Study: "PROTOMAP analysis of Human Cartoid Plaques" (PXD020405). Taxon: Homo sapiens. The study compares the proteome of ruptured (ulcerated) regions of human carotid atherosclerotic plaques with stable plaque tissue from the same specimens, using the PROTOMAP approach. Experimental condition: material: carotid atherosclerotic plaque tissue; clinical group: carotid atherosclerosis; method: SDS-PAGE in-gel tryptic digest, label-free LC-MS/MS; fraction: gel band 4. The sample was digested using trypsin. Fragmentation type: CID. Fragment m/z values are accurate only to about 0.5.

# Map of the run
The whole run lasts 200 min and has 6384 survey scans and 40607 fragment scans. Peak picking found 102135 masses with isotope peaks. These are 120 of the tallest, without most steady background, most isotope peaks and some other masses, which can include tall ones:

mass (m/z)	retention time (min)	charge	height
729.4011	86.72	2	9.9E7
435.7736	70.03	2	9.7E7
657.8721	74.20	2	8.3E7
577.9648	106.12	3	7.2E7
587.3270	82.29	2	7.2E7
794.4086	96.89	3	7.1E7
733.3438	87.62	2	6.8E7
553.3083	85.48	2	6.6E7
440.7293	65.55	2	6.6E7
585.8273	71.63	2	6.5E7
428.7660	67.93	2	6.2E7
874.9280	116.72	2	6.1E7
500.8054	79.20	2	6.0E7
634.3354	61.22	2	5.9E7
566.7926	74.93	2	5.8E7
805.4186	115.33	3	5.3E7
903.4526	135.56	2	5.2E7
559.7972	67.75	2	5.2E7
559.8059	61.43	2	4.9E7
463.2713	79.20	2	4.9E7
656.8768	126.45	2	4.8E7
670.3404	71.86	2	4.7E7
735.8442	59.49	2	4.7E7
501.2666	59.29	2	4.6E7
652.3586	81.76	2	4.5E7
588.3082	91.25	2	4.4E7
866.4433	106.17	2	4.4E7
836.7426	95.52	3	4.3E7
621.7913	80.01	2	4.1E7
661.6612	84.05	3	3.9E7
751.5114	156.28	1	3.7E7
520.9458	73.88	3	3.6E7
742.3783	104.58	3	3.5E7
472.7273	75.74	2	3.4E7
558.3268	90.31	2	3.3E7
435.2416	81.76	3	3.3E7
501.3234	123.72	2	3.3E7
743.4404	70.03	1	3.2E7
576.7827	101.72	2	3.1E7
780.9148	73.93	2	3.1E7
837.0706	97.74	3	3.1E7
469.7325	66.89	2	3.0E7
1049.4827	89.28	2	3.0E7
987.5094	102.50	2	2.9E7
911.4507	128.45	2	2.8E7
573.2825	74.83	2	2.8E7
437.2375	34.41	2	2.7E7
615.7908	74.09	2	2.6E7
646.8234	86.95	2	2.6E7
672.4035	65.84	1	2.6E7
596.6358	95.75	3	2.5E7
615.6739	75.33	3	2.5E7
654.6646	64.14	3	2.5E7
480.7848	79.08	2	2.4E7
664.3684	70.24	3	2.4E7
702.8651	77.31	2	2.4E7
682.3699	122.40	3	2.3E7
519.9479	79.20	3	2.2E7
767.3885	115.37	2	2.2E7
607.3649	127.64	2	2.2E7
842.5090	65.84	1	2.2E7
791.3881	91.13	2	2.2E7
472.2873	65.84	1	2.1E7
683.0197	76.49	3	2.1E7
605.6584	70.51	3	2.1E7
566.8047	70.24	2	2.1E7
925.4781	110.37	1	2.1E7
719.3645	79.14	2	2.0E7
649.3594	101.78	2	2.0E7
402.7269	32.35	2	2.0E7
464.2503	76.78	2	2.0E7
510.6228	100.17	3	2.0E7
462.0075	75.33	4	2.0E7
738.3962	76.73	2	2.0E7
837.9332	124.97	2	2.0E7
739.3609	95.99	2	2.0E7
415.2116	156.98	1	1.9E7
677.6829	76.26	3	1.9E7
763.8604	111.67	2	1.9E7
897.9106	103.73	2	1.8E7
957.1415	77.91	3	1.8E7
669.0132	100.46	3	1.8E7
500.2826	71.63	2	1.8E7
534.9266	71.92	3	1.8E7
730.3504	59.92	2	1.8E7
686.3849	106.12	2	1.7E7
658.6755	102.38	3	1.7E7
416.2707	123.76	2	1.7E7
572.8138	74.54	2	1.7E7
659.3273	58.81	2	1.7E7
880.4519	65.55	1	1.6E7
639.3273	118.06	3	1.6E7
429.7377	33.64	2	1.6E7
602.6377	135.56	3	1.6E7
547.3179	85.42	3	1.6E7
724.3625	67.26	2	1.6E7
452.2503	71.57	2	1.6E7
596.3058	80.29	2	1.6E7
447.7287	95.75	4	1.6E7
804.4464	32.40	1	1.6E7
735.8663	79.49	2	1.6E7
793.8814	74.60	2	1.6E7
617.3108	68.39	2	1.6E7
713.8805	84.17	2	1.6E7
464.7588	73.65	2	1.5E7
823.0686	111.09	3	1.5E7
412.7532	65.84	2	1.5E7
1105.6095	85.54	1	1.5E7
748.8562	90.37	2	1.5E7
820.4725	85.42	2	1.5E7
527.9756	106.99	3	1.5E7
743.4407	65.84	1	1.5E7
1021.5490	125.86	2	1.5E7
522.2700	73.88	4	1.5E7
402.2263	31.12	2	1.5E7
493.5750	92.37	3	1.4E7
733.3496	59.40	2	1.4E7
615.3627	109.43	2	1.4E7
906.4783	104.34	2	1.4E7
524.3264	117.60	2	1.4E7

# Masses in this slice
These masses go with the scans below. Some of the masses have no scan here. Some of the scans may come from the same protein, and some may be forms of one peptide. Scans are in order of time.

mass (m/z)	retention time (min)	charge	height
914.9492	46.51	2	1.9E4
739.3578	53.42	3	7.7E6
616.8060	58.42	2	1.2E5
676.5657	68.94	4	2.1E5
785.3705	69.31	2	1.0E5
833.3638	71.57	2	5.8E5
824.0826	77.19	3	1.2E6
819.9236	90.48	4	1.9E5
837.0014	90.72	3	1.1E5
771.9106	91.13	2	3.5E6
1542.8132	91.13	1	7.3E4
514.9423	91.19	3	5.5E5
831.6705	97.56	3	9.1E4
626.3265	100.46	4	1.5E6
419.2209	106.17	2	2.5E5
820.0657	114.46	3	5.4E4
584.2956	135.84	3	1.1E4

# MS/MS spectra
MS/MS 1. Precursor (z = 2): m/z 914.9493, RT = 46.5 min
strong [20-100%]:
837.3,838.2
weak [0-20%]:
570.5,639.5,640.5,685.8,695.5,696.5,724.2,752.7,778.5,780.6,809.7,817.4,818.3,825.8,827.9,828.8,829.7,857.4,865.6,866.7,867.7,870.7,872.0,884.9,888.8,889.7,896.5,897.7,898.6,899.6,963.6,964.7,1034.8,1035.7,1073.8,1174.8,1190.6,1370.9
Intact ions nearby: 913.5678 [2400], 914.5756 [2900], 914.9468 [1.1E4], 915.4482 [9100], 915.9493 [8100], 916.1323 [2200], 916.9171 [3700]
Top candidate: VGP[+15.9949]P[+15.9949]GPSGNAGPP[+15.9949]GPP[+15.9949]GPAGK
Estimated probability: 0.30
Identified fragments:
639.5  y(7)
640.5  y(7) 13C
696.5  y(8)
778.5  b(9)-NH3
780.6  y(18)(2+)
809.7  y(9)
837.3  y(19)(2+)
865.6  y(20)(2+)
866.7  b(10)
867.7  b(10) 13C
963.6  y(11)
964.7  y(11) 13C
1034.8  y(12)
1190.6  b(14)

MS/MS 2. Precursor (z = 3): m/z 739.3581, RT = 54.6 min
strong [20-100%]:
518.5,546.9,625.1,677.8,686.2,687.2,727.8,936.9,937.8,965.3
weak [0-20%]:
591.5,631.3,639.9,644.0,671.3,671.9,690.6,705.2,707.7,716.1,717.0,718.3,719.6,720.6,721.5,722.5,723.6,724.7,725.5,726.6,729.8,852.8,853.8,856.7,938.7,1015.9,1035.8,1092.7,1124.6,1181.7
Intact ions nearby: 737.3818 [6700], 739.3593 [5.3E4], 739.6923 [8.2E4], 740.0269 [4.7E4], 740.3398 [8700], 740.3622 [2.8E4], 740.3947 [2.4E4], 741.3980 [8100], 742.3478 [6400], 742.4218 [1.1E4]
Top candidate: GETGPAGRP[+15.9949]GEVGPP[+15.9949]GPP[+15.9949]GPAGEK
Estimated probability: 0.35
Identified fragments:
518.5  y(11)(2+)
546.9  y(12)(2+)
591.5  b(13)(2+)
625.1  y(20)(3+)
639.9  b(14)(2+)
716.1  b(16)-H2O(2+)
852.8  y(18)(2+)
936.9  y(20)(2+)
965.3  y(21)(2+)
1015.9  y(22)(2+)
1035.8  y(11) or b(23)(2+)
1092.7  y(12)
1124.6  b(12)
1181.7  b(13)

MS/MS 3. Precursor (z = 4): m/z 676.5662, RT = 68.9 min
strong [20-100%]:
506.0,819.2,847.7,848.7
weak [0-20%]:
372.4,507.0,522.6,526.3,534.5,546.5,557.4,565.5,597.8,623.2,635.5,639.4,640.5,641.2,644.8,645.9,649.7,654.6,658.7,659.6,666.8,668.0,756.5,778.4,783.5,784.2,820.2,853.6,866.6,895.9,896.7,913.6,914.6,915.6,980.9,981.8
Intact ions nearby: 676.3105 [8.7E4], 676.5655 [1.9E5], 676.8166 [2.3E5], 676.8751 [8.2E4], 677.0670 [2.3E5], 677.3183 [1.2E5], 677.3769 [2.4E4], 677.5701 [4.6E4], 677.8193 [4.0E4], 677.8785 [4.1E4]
Top candidate: GAP[+15.9949]GDRGEP[+15.9949]GPP[+15.9949]GPAGFAGPP[+15.9949]GADGQPGAK
Estimated probability: 0.30
Identified fragments:
372.4  y(4)
506.0  y(11)(2+)
534.5  y(12)(2+)
557.4  y(6)
654.6  y(7)-H2O
756.5  b(8)
819.2  b(18)(2+)
847.7  b(19)(2+)
913.6  y(10)
914.6  y(10) 13C

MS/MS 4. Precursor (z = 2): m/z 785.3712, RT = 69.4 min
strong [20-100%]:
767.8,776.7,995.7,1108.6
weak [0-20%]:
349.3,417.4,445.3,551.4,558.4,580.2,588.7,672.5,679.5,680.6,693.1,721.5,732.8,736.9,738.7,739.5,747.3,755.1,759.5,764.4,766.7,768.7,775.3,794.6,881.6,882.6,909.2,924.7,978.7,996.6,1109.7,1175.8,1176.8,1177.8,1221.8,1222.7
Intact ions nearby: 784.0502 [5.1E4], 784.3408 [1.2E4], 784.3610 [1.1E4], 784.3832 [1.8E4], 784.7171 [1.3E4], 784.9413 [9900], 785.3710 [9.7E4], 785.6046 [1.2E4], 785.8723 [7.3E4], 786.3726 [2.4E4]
Top candidate: QGYILNSDQTTC[+57.0215]R[+14.0157]
Estimated probability: 0.70
Other contenders: QGYILNSD[+14.0157]QTTC[+57.0215]R [0.15]
These differ only in where the modification sits.
Identified fragments for the first candidate:
349.3  y(2) or b(3)
445.3  b(4)-NH3
551.4  y(4)
558.4  b(5)-NH3
672.5  b(6)-NH3
679.5  y(5)
693.1  y(11)(2+)
721.5  y(12)(2+)
759.5  b(7)-NH3
776.7  precursor-H2O(2+)
794.6  y(6)
881.6  y(7)
882.6  y(7) 13C
978.7  y(8)-NH3
995.7  y(8)
996.6  y(8) 13C
1108.6  y(9)
1109.7  y(9) 13C

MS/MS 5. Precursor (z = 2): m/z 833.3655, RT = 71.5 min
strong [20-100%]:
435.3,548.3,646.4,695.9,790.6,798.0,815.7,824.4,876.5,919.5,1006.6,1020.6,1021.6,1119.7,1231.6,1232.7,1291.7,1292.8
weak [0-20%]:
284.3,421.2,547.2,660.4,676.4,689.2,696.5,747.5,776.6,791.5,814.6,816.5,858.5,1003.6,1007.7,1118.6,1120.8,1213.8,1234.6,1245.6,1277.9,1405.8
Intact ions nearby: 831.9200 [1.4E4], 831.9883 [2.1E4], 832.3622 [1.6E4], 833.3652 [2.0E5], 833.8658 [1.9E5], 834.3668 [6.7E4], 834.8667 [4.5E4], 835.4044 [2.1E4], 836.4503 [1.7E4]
Top candidate: DC[+57.0215]VGDVTENQIC[+71.0371]NK
Estimated probability: 0.90
Identified fragments:
435.3  y(3)
547.2  b(5)
548.3  y(4)
646.4  b(6)
676.4  y(5)
695.9  y(12)(2+)
747.5  b(7)
790.6  y(6)
791.5  y(6) 13C
824.4  precursor-H2O(2+)
876.5  b(8)
919.5  y(7)
1003.6  y(8)-NH3
1020.6  y(8)
1021.6  y(8) 13C
1118.6  b(10)
1119.7  y(9)
1120.8  y(9) 13C
1231.6  b(11)
1232.7  b(11) 13C
1234.6  y(10)
1291.7  y(11)
1292.8  y(11) 13C
1405.8  b(12)

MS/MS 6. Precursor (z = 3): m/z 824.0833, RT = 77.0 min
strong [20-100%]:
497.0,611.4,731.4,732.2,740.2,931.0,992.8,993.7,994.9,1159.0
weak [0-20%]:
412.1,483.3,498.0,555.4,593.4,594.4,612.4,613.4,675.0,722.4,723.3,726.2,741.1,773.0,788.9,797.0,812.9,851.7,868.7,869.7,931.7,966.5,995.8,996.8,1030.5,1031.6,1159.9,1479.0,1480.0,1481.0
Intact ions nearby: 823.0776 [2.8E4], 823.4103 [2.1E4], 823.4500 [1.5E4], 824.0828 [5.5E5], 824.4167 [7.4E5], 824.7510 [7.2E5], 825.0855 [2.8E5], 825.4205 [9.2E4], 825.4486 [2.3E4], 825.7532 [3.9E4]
Top candidate: GPP[+15.9949]GSAGAP[+15.9949]GKDGLNGLP[+15.9949]GPIGPP[+15.9949]GP[+15.9949]R
Estimated probability: 0.15
Other contenders: GPP[+15.9949]GSAGAP[+15.9949]GKDGLNGLP[+15.9949]GPIGP[+15.9949]P[+15.9949]GPR [0.15]
These differ only in where the modification sits.
Identified fragments for the first candidate:
412.1  y(8)(2+)
483.3  b(6)
497.0  y(10)(2+)
555.4  y(5)
593.4  b(8)-H2O
611.4  b(8)
612.4  y(6)
613.4  y(6) 13C
740.2  b(17)(2+)
931.0  y(19)(2+)
992.8  y(10)
993.7  y(10) 13C
1159.0  y(25)(2+)
1479.0  b(17)
1480.0  b(17) 13C

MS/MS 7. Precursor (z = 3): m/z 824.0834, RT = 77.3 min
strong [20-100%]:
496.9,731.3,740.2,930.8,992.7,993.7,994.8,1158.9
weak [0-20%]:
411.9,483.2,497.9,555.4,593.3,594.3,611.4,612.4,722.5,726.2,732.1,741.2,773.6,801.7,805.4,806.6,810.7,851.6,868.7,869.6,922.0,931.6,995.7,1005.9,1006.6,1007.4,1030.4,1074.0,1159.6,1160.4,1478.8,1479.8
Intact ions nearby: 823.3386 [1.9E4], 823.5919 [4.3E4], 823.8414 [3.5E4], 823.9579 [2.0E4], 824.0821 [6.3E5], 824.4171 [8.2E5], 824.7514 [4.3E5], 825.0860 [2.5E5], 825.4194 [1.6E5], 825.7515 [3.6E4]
Top candidate: GPP[+15.9949]GSAGAP[+15.9949]GKDGLNGLP[+15.9949]GPIGP[+15.9949]P[+15.9949]GPR
Estimated probability: 0.20
Other contenders: GPP[+15.9949]GSAGAP[+15.9949]GKDGLNGLP[+15.9949]GPIGPP[+15.9949]GP[+15.9949]R [0.15]
These differ only in where the modification sits.
Identified fragments for the first candidate:
411.9  y(8)(2+)
483.2  b(6)
496.9  y(10)(2+)
555.4  y(5)
593.3  b(8)-H2O
611.4  b(8)
612.4  y(6)
731.3  b(17)-H2O(2+) or b(17)-NH3(2+)
740.2  b(17)(2+)
805.4  y(26)(3+) or y(8)-NH3
930.8  y(19)(2+)
992.7  y(10)
993.7  y(10) 13C
1030.4  y(22)(2+)
1074.0  y(23)(2+)
1158.9  y(25)(2+)
1478.8  b(17)
1479.8  b(17) 13C

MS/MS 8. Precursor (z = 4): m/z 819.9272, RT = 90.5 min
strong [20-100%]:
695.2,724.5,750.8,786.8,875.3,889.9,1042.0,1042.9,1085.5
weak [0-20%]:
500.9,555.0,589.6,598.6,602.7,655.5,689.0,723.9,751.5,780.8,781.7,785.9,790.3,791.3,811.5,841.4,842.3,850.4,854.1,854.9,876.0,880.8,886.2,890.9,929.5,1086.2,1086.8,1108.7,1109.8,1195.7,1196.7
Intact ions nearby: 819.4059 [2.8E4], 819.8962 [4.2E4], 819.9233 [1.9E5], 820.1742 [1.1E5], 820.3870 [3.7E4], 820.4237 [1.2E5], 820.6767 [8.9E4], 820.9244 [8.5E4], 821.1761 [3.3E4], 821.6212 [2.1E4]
Top candidate: RVASGPSPGEGISPQSAQAPQAPGDN[+0.9840]HVVPVLR
Estimated probability: 0.35
Other contenders: RVASGPSPGEGISPQSAQAPQ[+0.9840]APGDNHVVPVLR [0.05]
These differ only in where the modification sits.
Identified fragments for the first candidate:
555.0  b(12)(2+)
598.6  b(13)(2+)
602.7  y(11)(2+)
655.5  b(7)
750.8  y(14)(2+)
780.8  y(23)(3+) or b(17)-H2O(2+)
790.3  b(17)(2+)
850.4  y(16)(2+)
854.1  b(18)(2+)
889.9  b(19)(2+)
1042.0  y(20)(2+)
1085.5  y(21)(2+)
1086.2  b(23)(2+)
1108.7  b(12)
1109.8  b(12) 13C
1195.7  b(13)
1196.7  b(13) 13C

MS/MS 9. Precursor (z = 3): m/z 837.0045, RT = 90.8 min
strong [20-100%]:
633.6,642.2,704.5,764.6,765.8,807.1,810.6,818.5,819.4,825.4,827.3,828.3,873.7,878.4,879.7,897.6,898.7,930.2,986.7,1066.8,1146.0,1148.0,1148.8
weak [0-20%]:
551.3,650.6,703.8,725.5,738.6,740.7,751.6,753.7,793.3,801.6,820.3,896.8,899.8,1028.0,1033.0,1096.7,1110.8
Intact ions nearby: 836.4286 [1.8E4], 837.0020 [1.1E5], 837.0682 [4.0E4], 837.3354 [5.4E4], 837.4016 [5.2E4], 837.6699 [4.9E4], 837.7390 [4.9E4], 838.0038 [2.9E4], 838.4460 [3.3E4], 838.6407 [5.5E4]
Top candidate: VDYC[+57.0215]LLSDHGC[+57.0215]EYSC[+57.0215]VNM[+15.9949]DR
Estimated probability: 0.99
Identified fragments:
551.3  y(4)
650.6  y(5)
725.5  b(12)(2+)
764.6  b(6)
807.1  b(13)(2+)
810.6  y(6)
873.7  y(14)(2+)
897.6  y(7)
898.7  y(7) 13C
930.2  y(15)(2+)
986.7  y(16)(2+)
1066.8  y(17)(2+)
1110.8  b(18)(2+)
1148.0  y(18)(2+)

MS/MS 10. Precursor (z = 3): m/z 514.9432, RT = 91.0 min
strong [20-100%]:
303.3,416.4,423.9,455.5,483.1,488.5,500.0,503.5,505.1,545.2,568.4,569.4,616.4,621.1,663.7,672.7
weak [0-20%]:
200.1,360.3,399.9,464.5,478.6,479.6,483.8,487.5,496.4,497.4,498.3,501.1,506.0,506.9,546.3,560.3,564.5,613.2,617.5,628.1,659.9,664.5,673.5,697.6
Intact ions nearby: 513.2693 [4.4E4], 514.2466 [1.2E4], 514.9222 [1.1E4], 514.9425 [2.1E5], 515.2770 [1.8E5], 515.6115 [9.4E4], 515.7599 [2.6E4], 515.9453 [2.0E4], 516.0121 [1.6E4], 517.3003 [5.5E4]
Top candidate: AQALAIETEAELQR
Estimated probability: 0.99
Identified fragments:
303.3  y(2)
399.9  b(8)(2+)
416.4  y(3)
423.9  y(7)(2+)
455.5  b(5) or b(9)-H2O(2+)
464.5  b(9)(2+)
488.5  y(8)(2+)
500.0  b(10)(2+)
545.2  y(9)(2+)
564.5  b(11)(2+)
568.4  b(6)
569.4  b(6) 13C
616.4  y(5)
617.5  y(5) 13C
621.1  b(12)(2+)
672.7  y(12)(2+)
697.6  b(7)

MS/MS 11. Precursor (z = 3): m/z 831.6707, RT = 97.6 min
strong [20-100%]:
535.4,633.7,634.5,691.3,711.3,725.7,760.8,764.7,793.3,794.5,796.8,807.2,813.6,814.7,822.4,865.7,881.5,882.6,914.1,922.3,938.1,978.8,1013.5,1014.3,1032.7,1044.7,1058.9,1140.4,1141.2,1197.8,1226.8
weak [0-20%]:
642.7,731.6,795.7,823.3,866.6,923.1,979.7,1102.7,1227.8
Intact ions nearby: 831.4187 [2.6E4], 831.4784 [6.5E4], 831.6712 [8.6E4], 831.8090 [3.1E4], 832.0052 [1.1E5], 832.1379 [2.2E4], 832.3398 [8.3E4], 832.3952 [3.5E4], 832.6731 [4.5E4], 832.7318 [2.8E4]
Against scan 9, this peptide measures about 16.00 Da lighter. Recurring here: scan 9's b(12)(2+) and b(13)(2+). Shifted by that mass, divided by the ion's charge: that scan's b(18)(2+) to 1102.7, y(4) to 535.4, y(6) to 794.5, y(7) to 881.5, y(14)(2+) to 865.7.
Top candidate: VDYC[+57.0215]LLSDHGC[+57.0215]EYSC[+57.0215]VNMDR
Estimated probability: 0.99
Identified fragments:
535.4  y(4)
725.7  b(12)(2+)
760.8  y(18)(3+)
764.7  y(12)(2+) or b(6)
794.5  y(6)
795.7  y(6) 13C
807.2  b(13)(2+)
865.7  y(14)(2+)
881.5  y(7)
882.6  y(7) 13C
922.3  y(15)(2+)
978.8  y(16)(2+)
1058.9  y(17)(2+)
1102.7  b(18)(2+)
1140.4  y(18)(2+)
1197.8  y(19)(2+)

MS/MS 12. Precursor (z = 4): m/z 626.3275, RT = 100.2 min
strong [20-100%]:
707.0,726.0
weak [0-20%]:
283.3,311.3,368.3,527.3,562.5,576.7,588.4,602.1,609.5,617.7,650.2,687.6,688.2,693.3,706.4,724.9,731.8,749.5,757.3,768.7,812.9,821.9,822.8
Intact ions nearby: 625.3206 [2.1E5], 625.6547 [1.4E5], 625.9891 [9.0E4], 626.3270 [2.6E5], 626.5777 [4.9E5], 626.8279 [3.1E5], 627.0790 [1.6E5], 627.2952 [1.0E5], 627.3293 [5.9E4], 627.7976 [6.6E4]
Top candidate: no confident match

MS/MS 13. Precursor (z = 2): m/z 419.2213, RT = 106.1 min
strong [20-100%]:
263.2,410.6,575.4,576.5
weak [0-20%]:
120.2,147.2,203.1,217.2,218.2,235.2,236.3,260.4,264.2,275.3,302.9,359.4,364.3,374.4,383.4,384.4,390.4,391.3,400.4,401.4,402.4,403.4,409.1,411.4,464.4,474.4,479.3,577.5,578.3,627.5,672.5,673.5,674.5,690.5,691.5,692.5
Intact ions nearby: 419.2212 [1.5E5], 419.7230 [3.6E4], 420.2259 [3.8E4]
Top candidate: SFEAE[+14.0157]LK
Estimated probability: 0.40
Other contenders: FSDLDLK [0.20]
More than one peptide fits the precursor and some of the fragments.
Identified fragments for the first candidate:
120.2  immonium F
217.2  b(2)-H2O
235.2  b(2)
410.6  precursor-H2O(2+)
474.4  y(4)
673.5  b(6)-H2O

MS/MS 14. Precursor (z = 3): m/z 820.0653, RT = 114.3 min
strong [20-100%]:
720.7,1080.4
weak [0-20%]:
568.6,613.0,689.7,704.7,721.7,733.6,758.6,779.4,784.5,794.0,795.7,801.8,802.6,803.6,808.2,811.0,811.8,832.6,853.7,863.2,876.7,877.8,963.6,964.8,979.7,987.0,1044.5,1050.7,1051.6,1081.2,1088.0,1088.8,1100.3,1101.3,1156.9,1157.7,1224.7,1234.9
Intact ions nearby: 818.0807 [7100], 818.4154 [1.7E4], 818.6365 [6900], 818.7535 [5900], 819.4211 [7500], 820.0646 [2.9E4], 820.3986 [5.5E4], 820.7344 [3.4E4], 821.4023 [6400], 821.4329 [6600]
Top candidate: VKFDDGAVFLAAC[+71.0371]SSGDTDEVLK
Estimated probability: 0.35
Identified fragments:
613.0  y(11)(2+)
733.6  b(7)
802.6  y(7)-NH3
803.6  y(7)-NH3 13C
832.6  b(8)
876.7  y(8)
877.8  y(8) 13C
963.6  y(9)
964.8  y(9) 13C
979.7  b(9)
1050.7  y(10)
1051.6  y(10) 13C
1100.3  b(21)(2+)
1224.7  y(11)
1234.9  b(12)

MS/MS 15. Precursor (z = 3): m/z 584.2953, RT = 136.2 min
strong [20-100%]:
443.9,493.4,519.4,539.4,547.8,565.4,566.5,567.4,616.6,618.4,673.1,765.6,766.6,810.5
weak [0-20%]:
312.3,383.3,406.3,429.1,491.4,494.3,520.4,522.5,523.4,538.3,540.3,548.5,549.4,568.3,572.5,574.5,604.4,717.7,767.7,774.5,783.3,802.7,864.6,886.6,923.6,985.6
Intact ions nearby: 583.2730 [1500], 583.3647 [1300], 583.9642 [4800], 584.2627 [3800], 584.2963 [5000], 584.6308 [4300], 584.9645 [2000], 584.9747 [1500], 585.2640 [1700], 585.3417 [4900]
Top candidate: C[+57.0215]TEGPIDLVFVIDGSK selected as M+1
Estimated probability: 0.90
Identified fragments:
383.3  y(7)(2+)
406.3  y(4)
443.9  b(8)(2+)
493.4  b(9)(2+)
519.4  y(5)
520.4  y(5) 13C
616.6  b(11)(2+)
618.4  y(6)
673.1  b(12)(2+)
765.6  y(7)
766.6  y(7) 13C
802.7  b(15)(2+)
864.6  y(8)
886.6  b(8)
985.6  b(9)

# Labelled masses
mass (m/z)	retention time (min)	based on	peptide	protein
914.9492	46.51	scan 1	VGP[+15.9949]P[+15.9949]GPSGNAGPP[+15.9949]GPP[+15.9949]GPAGK (only a guess)	COL1A1, if the peptide is right
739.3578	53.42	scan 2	GETGPAGRP[+15.9949]GEVGPP[+15.9949]GPP[+15.9949]GPAGEK (only a guess)	COL1A1, if the peptide is right
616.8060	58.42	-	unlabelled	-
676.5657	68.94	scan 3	GAP[+15.9949]GDRGEP[+15.9949]GPP[+15.9949]GPAGFAGPP[+15.9949]GADGQPGAK (only a guess)	COL1A1, if the peptide is right
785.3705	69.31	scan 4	QGYILNSDQTTC[+57.0215]R[+14.0157] (site uncertain)	MATN2
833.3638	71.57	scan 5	DC[+57.0215]VGDVTENQIC[+71.0371]NK	THBS1
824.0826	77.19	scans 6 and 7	GPP[+15.9949]GSAGAP[+15.9949]GKDGLNGLP[+15.9949]GPIGP[+15.9949]P[+15.9949]GPR (only a guess)	COL1A1, if the peptide is right
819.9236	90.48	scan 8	RVASGPSPGEGISPQSAQAPQAPGDN[+0.9840]HVVPVLR (only a guess)	MVP, if the peptide is right
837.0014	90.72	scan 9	VDYC[+57.0215]LLSDHGC[+57.0215]EYSC[+57.0215]VNM[+15.9949]DR	MATN2
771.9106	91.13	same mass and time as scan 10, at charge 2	AQALAIETEAELQR	MVP
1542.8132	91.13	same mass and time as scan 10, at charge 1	AQALAIETEAELQR	MVP
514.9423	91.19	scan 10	AQALAIETEAELQR	MVP
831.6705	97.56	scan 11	VDYC[+57.0215]LLSDHGC[+57.0215]EYSC[+57.0215]VNMDR	MATN2
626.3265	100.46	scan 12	unlabelled	-
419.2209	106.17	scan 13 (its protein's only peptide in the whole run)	SFEAE[+14.0157]LK (only a guess)	DST, if the peptide is right (rests on one peptide)
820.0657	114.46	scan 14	VKFDDGAVFLAAC[+71.0371]SSGDTDEVLK (only a guess)	PPP1R12A, if the peptide is right
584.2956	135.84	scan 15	C[+57.0215]TEGPIDLVFVIDGSK selected as M+1	MATN2

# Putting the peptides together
- Scans 4, 9, 11 and 15: 3 peptides of Matrilin-2 (MATN2, O00339). These scans cover residues 266-278, 485-504 and 649-664 of its 956 residues.